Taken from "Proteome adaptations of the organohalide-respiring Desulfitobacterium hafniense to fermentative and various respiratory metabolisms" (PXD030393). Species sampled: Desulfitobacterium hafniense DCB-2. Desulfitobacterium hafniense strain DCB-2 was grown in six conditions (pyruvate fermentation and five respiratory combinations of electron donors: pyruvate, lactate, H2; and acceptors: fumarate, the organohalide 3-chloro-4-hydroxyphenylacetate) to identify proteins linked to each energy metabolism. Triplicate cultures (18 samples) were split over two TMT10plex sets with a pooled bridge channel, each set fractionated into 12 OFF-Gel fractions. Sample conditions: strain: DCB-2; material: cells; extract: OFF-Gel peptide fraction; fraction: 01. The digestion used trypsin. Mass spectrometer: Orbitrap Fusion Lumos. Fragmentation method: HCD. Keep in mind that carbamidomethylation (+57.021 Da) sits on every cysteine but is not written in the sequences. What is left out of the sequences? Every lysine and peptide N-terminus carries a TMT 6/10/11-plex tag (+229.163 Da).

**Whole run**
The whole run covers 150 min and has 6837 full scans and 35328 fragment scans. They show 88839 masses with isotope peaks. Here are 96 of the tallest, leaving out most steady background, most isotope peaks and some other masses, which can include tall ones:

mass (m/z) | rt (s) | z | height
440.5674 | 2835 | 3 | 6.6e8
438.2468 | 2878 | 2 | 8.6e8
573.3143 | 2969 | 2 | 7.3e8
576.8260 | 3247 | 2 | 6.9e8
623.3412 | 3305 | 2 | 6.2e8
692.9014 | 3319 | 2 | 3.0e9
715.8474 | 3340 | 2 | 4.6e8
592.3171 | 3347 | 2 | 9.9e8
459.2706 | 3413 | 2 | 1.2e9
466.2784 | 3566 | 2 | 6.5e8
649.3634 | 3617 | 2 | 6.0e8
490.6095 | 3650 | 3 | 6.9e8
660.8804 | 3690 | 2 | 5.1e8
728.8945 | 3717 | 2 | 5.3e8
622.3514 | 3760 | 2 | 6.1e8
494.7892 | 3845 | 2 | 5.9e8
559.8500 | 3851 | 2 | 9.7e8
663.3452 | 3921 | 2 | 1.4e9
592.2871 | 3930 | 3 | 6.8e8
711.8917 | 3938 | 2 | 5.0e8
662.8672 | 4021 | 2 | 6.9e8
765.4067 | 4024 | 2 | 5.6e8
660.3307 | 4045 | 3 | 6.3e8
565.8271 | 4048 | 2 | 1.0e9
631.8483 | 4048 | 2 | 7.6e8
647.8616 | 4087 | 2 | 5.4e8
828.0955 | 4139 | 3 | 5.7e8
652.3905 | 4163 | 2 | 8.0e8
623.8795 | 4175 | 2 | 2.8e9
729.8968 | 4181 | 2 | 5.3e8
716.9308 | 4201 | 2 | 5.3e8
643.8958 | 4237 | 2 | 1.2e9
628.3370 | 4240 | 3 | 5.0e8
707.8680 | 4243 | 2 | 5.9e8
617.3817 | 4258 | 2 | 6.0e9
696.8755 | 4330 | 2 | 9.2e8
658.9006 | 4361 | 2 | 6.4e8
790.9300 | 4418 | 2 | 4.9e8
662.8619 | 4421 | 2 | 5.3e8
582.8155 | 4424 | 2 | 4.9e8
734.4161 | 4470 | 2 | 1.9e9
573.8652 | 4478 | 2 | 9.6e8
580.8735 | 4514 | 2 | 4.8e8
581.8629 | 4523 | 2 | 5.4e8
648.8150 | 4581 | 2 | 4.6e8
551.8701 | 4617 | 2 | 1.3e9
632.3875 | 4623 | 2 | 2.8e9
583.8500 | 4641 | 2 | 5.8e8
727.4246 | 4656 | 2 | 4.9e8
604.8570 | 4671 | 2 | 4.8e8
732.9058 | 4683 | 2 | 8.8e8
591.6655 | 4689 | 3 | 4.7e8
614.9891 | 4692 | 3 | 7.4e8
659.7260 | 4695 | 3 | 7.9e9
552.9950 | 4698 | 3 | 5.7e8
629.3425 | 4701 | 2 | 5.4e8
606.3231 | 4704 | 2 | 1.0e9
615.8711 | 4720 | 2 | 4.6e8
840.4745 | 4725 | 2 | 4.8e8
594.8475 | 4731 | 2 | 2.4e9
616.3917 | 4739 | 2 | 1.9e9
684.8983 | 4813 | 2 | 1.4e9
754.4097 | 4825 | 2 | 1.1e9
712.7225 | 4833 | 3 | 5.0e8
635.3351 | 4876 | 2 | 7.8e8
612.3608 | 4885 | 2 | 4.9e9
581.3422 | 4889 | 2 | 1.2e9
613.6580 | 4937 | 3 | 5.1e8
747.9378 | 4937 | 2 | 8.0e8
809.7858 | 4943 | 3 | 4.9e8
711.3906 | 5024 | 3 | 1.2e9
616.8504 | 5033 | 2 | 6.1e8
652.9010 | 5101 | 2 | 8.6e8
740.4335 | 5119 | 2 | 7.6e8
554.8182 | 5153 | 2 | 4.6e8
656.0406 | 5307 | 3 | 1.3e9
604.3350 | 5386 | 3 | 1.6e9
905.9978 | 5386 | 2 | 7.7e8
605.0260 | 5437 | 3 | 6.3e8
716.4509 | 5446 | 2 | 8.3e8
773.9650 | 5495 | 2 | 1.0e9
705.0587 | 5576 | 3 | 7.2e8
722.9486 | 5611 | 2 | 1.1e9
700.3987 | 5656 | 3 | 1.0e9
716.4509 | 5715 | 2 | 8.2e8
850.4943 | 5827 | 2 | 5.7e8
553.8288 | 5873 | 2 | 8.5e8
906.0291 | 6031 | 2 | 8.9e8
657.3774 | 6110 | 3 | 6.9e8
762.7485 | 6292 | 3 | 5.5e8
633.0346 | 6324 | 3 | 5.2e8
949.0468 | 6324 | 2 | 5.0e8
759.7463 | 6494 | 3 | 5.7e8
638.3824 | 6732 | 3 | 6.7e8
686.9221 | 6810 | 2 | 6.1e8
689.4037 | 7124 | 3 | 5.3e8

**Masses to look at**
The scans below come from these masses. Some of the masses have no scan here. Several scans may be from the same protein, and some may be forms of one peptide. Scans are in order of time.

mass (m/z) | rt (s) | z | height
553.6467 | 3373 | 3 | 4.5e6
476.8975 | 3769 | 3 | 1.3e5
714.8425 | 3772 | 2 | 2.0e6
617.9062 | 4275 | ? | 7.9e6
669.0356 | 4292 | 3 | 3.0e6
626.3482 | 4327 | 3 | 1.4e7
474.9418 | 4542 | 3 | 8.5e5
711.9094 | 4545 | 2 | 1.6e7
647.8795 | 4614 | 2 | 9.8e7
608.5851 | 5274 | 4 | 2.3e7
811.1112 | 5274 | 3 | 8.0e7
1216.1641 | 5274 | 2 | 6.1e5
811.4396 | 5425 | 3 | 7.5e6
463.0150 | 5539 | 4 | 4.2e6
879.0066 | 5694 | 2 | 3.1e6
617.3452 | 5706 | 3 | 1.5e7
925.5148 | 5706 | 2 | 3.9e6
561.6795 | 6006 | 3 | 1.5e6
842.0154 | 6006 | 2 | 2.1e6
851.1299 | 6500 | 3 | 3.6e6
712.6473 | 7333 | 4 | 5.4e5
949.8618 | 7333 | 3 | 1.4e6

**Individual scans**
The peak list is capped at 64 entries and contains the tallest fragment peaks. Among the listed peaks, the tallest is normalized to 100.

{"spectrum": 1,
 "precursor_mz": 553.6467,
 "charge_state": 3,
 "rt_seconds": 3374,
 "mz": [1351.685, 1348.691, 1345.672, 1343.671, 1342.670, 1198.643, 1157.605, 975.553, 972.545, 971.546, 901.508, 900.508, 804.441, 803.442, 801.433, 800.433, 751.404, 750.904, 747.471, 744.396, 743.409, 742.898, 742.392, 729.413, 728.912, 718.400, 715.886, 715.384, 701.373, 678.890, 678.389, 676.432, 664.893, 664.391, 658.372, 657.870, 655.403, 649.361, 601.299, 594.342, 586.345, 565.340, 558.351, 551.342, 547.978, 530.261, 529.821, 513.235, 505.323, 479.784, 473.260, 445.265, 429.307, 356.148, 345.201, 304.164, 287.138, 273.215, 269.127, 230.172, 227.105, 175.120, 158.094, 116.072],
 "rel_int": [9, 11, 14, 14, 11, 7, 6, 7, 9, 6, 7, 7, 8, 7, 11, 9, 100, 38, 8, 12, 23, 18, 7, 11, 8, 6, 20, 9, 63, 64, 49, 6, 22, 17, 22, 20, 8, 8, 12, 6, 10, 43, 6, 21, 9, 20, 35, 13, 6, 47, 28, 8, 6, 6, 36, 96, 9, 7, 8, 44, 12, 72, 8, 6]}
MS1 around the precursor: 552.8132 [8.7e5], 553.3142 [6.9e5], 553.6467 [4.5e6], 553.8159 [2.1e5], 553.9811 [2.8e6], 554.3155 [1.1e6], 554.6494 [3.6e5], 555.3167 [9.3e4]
Peptide matches:
1. DQIDKAPEER [0.99]
Protein: Elongation factor Tu (tuf, B8G1W4)
Explained peaks: y2 304.164; y1 175.120; b8++ isotope 678.890; b4 701.373; b8++ 678.389; y6++ 479.784; intact tag 230.172; b6++ 565.340; b1 345.201; b5++ 529.821; b2 473.260; y9++ isotope 658.372; y4 530.261; y9++ 657.870; y4-NH3 513.235; y5 601.299; internal-PE 227.105; b3 586.345; y2-NH3 287.138; y1-NH3 158.094; y9-NH3++ 649.361; internal-KAPE 655.403; a2 445.265; internal-PEE 356.148; a3 558.351; internal-KA 429.307

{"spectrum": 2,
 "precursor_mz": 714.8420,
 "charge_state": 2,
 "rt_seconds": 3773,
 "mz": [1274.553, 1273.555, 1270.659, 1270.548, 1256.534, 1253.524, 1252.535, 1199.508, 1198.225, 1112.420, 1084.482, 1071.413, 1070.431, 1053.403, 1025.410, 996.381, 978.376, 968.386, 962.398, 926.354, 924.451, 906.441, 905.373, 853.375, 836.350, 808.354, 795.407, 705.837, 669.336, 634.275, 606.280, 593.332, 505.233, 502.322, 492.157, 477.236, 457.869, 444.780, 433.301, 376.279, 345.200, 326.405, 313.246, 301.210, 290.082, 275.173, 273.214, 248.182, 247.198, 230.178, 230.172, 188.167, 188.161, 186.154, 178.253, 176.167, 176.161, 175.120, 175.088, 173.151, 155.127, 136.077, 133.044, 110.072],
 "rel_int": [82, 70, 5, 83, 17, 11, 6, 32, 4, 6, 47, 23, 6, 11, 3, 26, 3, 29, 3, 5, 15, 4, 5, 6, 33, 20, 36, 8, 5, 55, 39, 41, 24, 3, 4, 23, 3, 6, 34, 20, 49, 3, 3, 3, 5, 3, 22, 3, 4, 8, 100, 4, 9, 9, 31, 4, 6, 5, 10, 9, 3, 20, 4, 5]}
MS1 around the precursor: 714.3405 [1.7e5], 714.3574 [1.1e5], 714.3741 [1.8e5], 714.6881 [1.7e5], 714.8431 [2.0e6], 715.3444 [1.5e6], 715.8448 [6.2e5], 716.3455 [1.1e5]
Peptide matches:
1. DCEW[Oxidation]CGK [0.90]
Protein: Elongation factor Tu (tuf, B8G1W4)
Explained peaks: intact tag 230.172; b3 634.275; b1 345.200; y6 1084.482; y3 593.332; a3 606.280; y4 795.407; y2 433.301; b4 836.350; a5 968.386; b5 996.381; b2 505.233; a2 477.236; a4 808.354; y1 376.279; y5 924.451; b6 1053.403; precursor-H2O++ 705.837; y5-H2O 906.441; internal-CEW[Oxidation] 492.157; imm C(cam) 133.044; a6 1025.410; b5-H2O 978.376

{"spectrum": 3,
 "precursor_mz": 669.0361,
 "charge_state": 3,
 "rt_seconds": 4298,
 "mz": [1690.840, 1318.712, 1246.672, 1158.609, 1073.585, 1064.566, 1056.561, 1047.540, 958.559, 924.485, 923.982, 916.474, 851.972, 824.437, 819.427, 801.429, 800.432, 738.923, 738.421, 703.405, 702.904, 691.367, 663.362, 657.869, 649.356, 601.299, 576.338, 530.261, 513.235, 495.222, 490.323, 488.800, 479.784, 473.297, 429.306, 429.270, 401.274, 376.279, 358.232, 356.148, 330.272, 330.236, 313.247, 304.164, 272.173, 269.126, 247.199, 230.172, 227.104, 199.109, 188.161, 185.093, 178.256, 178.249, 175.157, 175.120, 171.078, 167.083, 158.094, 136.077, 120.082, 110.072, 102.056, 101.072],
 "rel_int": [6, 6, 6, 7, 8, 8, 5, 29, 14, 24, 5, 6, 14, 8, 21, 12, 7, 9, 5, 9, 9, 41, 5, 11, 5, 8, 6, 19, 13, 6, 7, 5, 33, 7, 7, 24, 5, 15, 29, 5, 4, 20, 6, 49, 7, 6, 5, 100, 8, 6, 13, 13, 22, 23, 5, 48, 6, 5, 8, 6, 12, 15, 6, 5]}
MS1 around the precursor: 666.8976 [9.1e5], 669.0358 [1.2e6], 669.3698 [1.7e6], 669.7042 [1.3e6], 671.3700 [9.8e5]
Against scan 1, the neutral mass is about 346.17 Da heavier. Shared peaks include that scan's y1, y2, y4, y5, y6++ and y9++. Moved by the same mass, divided by the ion's charge: that scan's b1 to 691.367 (b4 here), b2 to 819.427 (b5 here), b4 to 1047.540 (b7 here), b5++ to 702.904 (b8++ here), b6++ to 738.421 (b9++ here).
Peptide matches:
1. QAFDQIDKAPEER [0.99]
Protein: Elongation factor Tu (tuf, B8G1W4)
Explained peaks: intact tag 230.172; y2 304.164; y1 175.120; b4 691.367; y6++ 479.784; b1 358.232; b7 1047.540; b2 429.270; b5 819.427; a1 330.236; y4 530.261; y6 958.559; y4-NH3 513.235; imm F 120.082; y9++ 657.869; b8++ isotope 703.405; b8++ 702.904; y1-NH3 158.094; internal-PE 227.104; y5 601.299; y12++ 824.437; y7 1073.585; internal-DK 473.297; internal-KA 429.306; b3 576.338; imm E 102.056; internal-PE-CO 199.109; a2 401.274; internal-PEE 356.148; b9++ 738.421; precursor-NH3+++ 663.362; y9-NH3++ 649.356; y7-NH3 1056.561; imm Q 101.072

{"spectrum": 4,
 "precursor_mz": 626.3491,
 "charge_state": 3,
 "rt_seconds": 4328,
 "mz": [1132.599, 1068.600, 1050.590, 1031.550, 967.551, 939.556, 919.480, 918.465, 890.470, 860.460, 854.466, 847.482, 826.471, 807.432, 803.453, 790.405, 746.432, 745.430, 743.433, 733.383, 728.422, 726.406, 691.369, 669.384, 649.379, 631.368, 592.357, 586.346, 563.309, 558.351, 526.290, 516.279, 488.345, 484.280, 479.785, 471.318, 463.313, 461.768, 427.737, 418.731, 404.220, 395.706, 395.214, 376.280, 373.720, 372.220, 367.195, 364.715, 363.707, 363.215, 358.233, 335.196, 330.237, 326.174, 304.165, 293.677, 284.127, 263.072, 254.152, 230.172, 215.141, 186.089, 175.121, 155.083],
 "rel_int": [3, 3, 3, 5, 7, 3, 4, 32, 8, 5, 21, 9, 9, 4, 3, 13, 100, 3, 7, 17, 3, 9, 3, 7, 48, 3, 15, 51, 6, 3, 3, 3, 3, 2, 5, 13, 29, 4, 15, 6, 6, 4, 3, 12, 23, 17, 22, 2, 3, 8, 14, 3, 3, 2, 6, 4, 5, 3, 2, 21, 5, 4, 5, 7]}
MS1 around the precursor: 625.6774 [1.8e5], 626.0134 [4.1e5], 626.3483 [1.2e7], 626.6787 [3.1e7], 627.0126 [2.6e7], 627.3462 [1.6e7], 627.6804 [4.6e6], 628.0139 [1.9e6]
Against scan 3, this peptide measures about 128.06 Da lighter. The peaks in common include scan 3's y1, y2 and y6++. Moved by the same mass: scan 3's b4 to 563.309 (b3 here), b5 to 691.369 (b4 here), b7 to 919.480 (b6 here).
Peptide matches:
1. AFDQIDKAPEER [0.65]
2. other [0.35]
Protein: Elongation factor Tu (tuf, B8G1W4), if the peptide is right
Explained peaks: intact tag 230.172; b3 563.309; y2 304.165; y1 175.121; y6++ 479.785; b6 919.480; b4 691.369

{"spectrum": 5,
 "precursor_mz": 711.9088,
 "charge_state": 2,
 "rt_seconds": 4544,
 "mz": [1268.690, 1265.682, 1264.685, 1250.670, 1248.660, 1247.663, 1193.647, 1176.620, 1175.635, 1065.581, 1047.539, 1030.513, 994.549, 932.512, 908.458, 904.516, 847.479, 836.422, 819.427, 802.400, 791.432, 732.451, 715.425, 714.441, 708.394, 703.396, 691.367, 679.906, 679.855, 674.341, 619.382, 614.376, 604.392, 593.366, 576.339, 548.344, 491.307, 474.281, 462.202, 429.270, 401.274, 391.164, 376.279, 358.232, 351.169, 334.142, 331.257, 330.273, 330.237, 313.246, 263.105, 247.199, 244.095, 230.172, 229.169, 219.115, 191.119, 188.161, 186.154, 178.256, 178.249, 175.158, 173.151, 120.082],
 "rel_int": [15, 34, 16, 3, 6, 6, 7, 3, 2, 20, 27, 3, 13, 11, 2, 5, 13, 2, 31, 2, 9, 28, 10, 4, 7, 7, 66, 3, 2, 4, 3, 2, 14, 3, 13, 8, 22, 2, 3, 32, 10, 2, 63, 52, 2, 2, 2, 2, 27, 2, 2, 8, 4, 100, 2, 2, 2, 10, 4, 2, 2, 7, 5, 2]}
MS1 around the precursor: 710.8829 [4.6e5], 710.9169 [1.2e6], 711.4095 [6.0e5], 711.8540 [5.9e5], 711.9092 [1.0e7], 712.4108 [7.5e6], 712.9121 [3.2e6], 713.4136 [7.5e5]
Compared with scan 3, this peptide measures about 582.28 Da lighter. Recurring here: scan 3's b1, b2, b3, b4, b5 and b7. Moved by the same mass: scan 3's y6 to 376.279 (y1 here), y7 to 491.307 (y2 here).
Peptide matches:
1. QAFDQIDK [0.99]
Protein: Elongation factor Tu (tuf, B8G1W4)
Explained peaks: intact tag 230.172; b4 691.367; y1 376.279; b1 358.232; b2 429.270; b5 819.427; y4 732.451; a1 330.237; b7 1047.539; y2 491.307; y7 1065.581; y3 604.392; b3 576.339; y5 847.479; y6 994.549; b6 932.512; y4-NH3 715.425; a2 401.274; a5 791.432; a3 548.344; precursor-NH3++ 703.396; a6 904.516; b4-NH3 674.341; y4-H2O 714.441; internal-DQ 244.095; internal-AFDQ 462.202; b7-NH3 1030.513; internal-AF-CO 191.119; internal-FDQ 391.164; internal-AF 219.115; internal-AFD 334.142; imm F 120.082; b5-NH3 802.400; y2-NH3 474.281; internal-FD 263.105

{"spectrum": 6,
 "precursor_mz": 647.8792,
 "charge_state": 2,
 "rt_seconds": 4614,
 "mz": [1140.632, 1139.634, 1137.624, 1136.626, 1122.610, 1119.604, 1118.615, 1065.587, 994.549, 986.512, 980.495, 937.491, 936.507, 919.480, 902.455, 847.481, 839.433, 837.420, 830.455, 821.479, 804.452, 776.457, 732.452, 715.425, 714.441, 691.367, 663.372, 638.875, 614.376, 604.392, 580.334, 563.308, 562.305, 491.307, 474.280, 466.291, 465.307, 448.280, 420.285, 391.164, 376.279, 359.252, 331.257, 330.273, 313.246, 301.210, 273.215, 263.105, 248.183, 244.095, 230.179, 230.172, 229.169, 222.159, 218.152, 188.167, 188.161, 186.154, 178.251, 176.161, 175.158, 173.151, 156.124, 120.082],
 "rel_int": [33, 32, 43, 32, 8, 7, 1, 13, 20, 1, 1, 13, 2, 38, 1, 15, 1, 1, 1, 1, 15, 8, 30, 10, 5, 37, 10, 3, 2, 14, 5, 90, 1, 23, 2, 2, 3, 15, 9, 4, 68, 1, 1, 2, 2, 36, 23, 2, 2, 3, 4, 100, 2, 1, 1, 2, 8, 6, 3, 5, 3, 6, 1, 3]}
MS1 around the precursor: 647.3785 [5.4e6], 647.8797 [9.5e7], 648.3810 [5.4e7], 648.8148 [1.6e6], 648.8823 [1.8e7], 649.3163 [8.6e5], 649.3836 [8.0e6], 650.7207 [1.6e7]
Against scan 5, the neutral mass is about 128.06 Da lighter. Shared peaks include that scan's y1, y2, y3, y4, y5 and y6. Moved by the same mass: that scan's b2 to 301.210 (b1 here), b3 to 448.280 (b2 here), b4 to 563.308 (b3 here), b5 to 691.367 (b4 here), b6 to 804.452 (b5 here).
Peptide matches:
1. AFDQIDK [0.99]
Protein: Elongation factor Tu (tuf, B8G1W4)
Explained peaks: intact tag 230.172; b3 563.308; y1 376.279; b6 919.480; b4 691.367; b1 301.210; y4 732.452; y2 491.307; a1 273.215; y6 994.549; y5 847.481; b2 448.280; b5 804.452; y3 604.392; y4-NH3 715.425; a4 663.372; a2 420.285; a5 776.457; y4-H2O 714.441; internal-FDQ 391.164; internal-DQ 244.095; precursor-H2O++ 638.875; imm F 120.082; internal-FD 263.105; y2-NH3 474.280; y1-NH3 359.252; y5-NH3 830.455; b6-NH3 902.455

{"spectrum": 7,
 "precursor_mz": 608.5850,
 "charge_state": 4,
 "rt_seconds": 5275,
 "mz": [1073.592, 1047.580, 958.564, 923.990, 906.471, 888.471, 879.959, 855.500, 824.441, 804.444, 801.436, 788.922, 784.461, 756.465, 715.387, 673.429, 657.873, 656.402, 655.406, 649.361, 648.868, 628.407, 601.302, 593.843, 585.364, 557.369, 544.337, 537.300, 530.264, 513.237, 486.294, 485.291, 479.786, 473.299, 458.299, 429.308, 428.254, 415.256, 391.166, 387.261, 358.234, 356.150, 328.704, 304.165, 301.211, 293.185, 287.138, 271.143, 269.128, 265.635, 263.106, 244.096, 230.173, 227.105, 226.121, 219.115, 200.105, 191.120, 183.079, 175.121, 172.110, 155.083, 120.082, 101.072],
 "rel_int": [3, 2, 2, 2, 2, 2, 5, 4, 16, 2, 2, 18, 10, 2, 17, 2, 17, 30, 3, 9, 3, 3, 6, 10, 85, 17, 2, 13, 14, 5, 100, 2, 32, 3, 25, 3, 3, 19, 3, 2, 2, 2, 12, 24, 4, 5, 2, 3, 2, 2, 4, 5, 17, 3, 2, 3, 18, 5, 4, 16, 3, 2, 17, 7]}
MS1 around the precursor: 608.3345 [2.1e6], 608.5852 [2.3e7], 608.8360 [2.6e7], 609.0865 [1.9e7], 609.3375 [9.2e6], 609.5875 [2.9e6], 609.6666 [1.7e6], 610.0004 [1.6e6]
Compared with scan 3, this peptide measures about 426.22 Da heavier. Shared peaks include that scan's y2, y4, y5, y6, y6++, y7, y9++ and y12++. Moved by the same mass: that scan's b1 to 784.461 (b7 here), b2 to 855.500 (b8 here).
Peptide matches:
1. AGGAVAQAFDQIDKAPEER [0.99]
Protein: Elongation factor Tu (tuf, B8G1W4)
Explained peaks: b4 486.294; b5 585.364; y6++ 479.786; b6 656.402; a4 458.299; y2 304.165; b3 415.256; y11++ 788.922; internal-AQ 200.105; imm F 120.082; y9++ 657.873; intact tag 230.173; a5 557.369; y10++ 715.387; y1 175.121; y12++ 824.441; y4 530.264; y7++ 537.300; b7 784.461; y8++ 593.843; y9-NH3++ 649.361; imm Q 101.072; y5 601.302; y13-NH3++ 879.959; internal-AF-CO 191.120; y4-NH3 513.237; internal-DQ 244.096; b8 855.500; internal-FD 263.106; b1 301.211; internal-FDQ 391.166; a6 628.407; y9-H2O++ 648.868; internal-PE 227.105; internal-AQ-CO 172.110; internal-KAPE 655.406; internal-DK 473.299; y7 1073.592; internal-AF 219.115; internal-KA 429.308; internal-AQA 271.143; internal-DKA 544.337; b2 358.234; y13++ 888.471; y6 958.564; y2-NH3 287.138; internal-PEE 356.150; y14++ 923.990; a3 387.261; y4++ 265.635; a7 756.465

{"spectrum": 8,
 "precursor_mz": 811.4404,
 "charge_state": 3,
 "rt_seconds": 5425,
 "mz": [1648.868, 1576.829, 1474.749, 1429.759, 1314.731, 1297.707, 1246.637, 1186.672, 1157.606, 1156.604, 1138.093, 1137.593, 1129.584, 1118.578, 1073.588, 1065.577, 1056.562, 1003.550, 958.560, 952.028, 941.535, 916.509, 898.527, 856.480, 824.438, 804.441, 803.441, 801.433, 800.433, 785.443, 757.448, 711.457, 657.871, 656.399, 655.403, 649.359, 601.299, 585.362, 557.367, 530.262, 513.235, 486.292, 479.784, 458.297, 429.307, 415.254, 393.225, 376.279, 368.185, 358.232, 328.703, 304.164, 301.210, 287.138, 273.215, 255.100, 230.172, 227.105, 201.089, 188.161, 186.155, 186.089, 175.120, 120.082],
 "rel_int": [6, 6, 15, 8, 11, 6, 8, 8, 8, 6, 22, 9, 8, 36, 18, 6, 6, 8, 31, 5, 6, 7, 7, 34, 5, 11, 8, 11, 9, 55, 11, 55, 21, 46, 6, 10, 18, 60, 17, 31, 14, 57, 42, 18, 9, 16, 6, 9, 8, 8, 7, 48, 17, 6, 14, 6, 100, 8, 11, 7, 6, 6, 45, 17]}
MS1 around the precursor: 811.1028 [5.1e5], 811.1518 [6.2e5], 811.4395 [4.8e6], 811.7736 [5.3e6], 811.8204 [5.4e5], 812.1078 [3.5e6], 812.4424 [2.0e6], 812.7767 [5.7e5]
Against scan 7, this peptide measures about 0.99 Da heavier. Shared peaks include scan 7's y2, y4, y5, y6, y6++, y7, y9++ and y12++. Shifted by that mass: that scan's b7 to 785.443, b8 to 856.480.
Peptide matches:
1. AGGAVAQ[Deamidated]AFDQIDKAPEER [0.99]
Protein: Elongation factor Tu (tuf, B8G1W4)
Explained peaks: intact tag 230.172; b5 585.362; b4 486.292; b7 785.443; y2 304.164; b6 656.399; y1 175.120; y6++ 479.784; b10 1118.578; b8 856.480; y4 530.262; y6 958.560; y9++ 657.871; y5 601.299; a4 458.297; y7 1073.588; a5 557.367; b1 301.210; imm F 120.082; b3 415.254; b13 1474.749; a1 273.215; y4-NH3 513.235; y9 1314.731; internal-AQ[Deamidated] 201.089; a7 757.448; y9-NH3++ 649.359; internal-KA 429.307; b9 1003.550; b11 1246.637; y10 1429.759; b2 358.232; internal-PE 227.105; y8 1186.672; b14++ 916.509; internal-KAPE 655.403; y7-NH3 1056.562; internal-GGA 186.089; y2-NH3 287.138; y6-NH3 941.535; y11 1576.829; y9-NH3 1297.707; b15++ 952.028; y12++ 824.438

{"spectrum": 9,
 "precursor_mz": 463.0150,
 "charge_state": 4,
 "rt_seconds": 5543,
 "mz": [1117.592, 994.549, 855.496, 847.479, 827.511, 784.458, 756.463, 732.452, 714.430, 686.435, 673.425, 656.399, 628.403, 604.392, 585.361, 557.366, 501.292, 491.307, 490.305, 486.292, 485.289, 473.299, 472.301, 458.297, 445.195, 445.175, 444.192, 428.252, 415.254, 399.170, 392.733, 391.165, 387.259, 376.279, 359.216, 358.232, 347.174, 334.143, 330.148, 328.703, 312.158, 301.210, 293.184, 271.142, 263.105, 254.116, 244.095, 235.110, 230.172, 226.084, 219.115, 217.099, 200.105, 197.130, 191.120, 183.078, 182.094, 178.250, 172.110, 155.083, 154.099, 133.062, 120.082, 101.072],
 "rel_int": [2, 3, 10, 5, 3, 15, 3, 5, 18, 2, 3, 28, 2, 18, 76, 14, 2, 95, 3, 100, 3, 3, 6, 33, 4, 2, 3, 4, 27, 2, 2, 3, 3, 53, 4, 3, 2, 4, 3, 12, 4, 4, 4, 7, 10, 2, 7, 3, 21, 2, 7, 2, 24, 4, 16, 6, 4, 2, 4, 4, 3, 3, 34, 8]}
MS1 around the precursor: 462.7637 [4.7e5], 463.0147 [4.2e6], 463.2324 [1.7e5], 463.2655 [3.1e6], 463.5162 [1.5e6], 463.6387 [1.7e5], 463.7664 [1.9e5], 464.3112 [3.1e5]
Compared with scan 5, the neutral mass is about 426.23 Da heavier. Recurring here: scan 5's y1, y2, y3, y4, y5 and y6. Moved by the same mass: that scan's b1 to 784.458 (b7 here), b2 to 855.496 (b8 here), b4 to 1117.592 (b10 here).
Peptide matches:
1. AGGAVAQAFDQIDK [0.99]
Protein: Elongation factor Tu (tuf, B8G1W4)
Explained peaks: b4 486.292; y2 491.307; b5 585.361; y1 376.279; imm F 120.082; a4 458.297; b6 656.399; b3 415.254; internal-AQ 200.105; intact tag 230.172; y3 604.392; internal-AF-CO 191.120; b7 784.458; a5 557.366; b8 855.496; internal-FD 263.105; imm Q 101.072; internal-AQA 271.142; internal-DQ 244.095; internal-AF 219.115; y5 847.479; y4 732.452; internal-AQ-CO 172.110; b1 301.210; internal-AFD 334.143; y2-H2O 473.299; internal-FDQ 391.165; a3 387.259; internal-FD-CO 235.110; b2 358.232; y6 994.549; a7 756.463; a6 628.403; b10 1117.592; internal-QAF 347.174

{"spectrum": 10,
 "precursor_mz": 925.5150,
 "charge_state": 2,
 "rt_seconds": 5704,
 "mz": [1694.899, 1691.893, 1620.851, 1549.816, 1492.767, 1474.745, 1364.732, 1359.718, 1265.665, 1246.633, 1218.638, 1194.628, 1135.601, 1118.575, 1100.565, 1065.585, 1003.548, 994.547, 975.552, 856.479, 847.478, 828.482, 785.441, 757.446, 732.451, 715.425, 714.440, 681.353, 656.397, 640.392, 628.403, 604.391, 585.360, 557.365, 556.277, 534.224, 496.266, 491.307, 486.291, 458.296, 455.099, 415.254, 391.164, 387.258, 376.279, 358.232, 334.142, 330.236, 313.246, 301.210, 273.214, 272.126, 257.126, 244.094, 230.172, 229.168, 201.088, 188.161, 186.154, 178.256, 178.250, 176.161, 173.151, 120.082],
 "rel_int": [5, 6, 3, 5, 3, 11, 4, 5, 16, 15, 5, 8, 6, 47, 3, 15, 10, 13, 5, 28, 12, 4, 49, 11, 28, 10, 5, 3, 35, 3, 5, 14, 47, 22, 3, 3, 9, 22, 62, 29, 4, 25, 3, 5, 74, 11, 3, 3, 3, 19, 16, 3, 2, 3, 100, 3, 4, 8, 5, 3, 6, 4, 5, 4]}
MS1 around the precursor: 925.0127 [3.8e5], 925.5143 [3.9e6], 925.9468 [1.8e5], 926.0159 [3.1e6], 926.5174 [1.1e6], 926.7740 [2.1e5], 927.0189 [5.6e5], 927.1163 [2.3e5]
Against scan 9, this peptide measures about 0.98 Da heavier. Shared peaks include that scan's b5, b6, y1, y2, y3, y4, y5 and y6. Moved by the same mass: that scan's b7 to 785.441, b8 to 856.479, b10 to 1118.575.
Peptide matches:
1. AGGAVAQ[Deamidated]AFDQIDK [0.99]
Protein: Elongation factor Tu (tuf, B8G1W4)
Explained peaks: intact tag 230.172; y1 376.279; b4 486.291; b7 785.441; b10 1118.575; b5 585.360; b6 656.397; a4 458.296; b8 856.479; y4 732.451; b3 415.254; y2 491.307; a5 557.365; b1 301.210; y9 1265.665; a1 273.214; y7 1065.585; b11 1246.633; y3 604.391; y6 994.547; y5 847.478; a7 757.446; b13 1474.745; b2 358.232; b9 1003.548; y4-NH3 715.425; y8 1194.628; a11 1218.638; y13 1549.816; a9 975.552; a3 387.258; y4-H2O 714.440; b12 1359.718; a6 628.403; y10 1364.732; a8 828.482; imm F 120.082; internal-AQ[Deamidated] 201.088; a2 330.236; internal-AFD 334.142; internal-DQ 244.094; internal-AQ[Deamidated]A 272.126; internal-FDQ 391.164; b10-H2O 1100.565

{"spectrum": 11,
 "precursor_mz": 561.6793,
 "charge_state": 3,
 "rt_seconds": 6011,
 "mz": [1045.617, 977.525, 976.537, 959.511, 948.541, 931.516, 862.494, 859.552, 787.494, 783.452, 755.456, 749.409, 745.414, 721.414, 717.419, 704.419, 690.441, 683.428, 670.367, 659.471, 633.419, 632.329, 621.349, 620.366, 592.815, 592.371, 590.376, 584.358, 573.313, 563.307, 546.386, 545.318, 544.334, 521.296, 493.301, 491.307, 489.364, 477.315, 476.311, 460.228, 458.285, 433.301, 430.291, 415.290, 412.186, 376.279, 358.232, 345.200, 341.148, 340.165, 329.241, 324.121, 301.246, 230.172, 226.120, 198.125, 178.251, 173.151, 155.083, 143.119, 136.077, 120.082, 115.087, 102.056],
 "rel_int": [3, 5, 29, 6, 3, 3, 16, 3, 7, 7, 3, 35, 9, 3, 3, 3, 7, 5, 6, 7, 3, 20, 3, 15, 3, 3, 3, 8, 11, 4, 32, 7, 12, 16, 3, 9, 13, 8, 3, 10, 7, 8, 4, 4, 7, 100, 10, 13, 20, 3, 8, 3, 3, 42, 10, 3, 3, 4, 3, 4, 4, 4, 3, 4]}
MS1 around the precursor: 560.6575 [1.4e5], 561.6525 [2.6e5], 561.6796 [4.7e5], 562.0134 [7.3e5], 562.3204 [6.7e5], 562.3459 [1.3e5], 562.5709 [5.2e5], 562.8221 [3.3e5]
Peptide matches:
1. DDIPIIPGSGLK [0.99]
Protein: Elongation factor Tu (tuf, B8G1W4)
Explained peaks: y1 376.279; intact tag 230.172; y3 546.386; y2 489.364; b1 345.200; b3 573.313; b2 460.228; a3 545.318; b5 783.452; y6 787.494; y5 690.441; b4 670.367; y4 633.419; a5 755.456

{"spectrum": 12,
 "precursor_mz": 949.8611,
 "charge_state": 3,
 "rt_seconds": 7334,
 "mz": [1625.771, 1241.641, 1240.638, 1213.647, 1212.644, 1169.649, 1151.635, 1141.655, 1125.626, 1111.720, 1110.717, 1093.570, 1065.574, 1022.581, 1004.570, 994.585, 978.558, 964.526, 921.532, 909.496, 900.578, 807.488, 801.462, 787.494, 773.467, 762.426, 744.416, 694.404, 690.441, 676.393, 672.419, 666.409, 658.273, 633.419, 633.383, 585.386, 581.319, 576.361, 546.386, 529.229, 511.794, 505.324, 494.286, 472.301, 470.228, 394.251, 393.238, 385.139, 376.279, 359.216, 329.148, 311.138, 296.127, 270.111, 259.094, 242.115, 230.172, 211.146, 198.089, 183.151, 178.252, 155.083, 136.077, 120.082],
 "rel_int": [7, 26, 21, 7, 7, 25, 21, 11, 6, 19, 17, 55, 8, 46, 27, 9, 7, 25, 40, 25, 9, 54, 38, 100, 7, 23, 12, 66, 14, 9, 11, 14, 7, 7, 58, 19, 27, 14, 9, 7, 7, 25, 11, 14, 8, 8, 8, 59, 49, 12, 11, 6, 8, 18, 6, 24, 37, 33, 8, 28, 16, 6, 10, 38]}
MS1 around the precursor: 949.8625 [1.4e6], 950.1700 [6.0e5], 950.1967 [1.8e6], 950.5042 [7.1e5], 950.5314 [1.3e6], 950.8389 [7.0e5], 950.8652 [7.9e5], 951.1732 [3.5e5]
Relative to scan 11, the neutral mass is about 1164.55 Da heavier. Shared peaks include that scan's y1, y3, y4, y5 and y6.
Peptide matches:
1. ELLSEYEFPGDDIPIIPGSGLK [0.99]
Protein: Elongation factor Tu (tuf, B8G1W4)
Explained peaks: y6 787.494; internal-PGDD 385.139; b7 1093.570; y1 376.279; imm F 120.082; b5 801.462; intact tag 230.172; b8 isotope 1241.641; b6 964.526; internal-PGS 242.115; b8 1240.638; b3 585.386; y9 isotope 1111.720; internal-PGD 270.111; y9 1110.717; b2 472.301; y5 690.441; b1 359.216; b4 672.419; imm Y 136.077; y3 546.386; y7 900.578; a7 1065.574; y6++ 394.251; a8 isotope 1213.647; a5 773.467; a8 1212.644; y4 633.419

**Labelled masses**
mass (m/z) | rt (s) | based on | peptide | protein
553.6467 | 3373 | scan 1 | DQIDKAPEER | tuf
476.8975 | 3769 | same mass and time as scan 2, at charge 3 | DCEW[Oxidation]CGK | tuf
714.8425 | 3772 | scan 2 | DCEW[Oxidation]CGK | tuf
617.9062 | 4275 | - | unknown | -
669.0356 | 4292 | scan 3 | QAFDQIDKAPEER | tuf
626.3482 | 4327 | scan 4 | AFDQIDKAPEER (uncertain) | tuf, if the peptide is right
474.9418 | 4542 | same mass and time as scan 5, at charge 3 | QAFDQIDK | tuf
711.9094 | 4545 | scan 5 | QAFDQIDK | tuf
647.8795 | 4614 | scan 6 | AFDQIDK | tuf
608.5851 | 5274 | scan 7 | AGGAVAQAFDQIDKAPEER | tuf
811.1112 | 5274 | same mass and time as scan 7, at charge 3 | AGGAVAQAFDQIDKAPEER | tuf
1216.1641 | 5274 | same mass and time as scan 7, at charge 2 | AGGAVAQAFDQIDKAPEER | tuf
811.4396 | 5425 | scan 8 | AGGAVAQ[Deamidated]AFDQIDKAPEER | tuf
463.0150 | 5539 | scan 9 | AGGAVAQAFDQIDK | tuf
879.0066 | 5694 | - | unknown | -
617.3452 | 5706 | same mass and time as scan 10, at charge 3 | AGGAVAQ[Deamidated]AFDQIDK | tuf
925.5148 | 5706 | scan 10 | AGGAVAQ[Deamidated]AFDQIDK | tuf
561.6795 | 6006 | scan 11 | DDIPIIPGSGLK | tuf
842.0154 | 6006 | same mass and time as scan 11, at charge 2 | DDIPIIPGSGLK | tuf
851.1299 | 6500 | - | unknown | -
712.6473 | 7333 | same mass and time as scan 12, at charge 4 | ELLSEYEFPGDDIPIIPGSGLK | tuf
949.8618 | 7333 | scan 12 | ELLSEYEFPGDDIPIIPGSGLK | tuf

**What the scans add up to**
- Scans 1, 2, 3, 5, 6, 7, 8, 9, 10, 11 and 12: 9 peptides of Elongation factor Tu (tuf, B8G1W4). These scans cover residues 39-57, 156-177 and 187-193 of its 400 residues. Scan 4 may belong here too.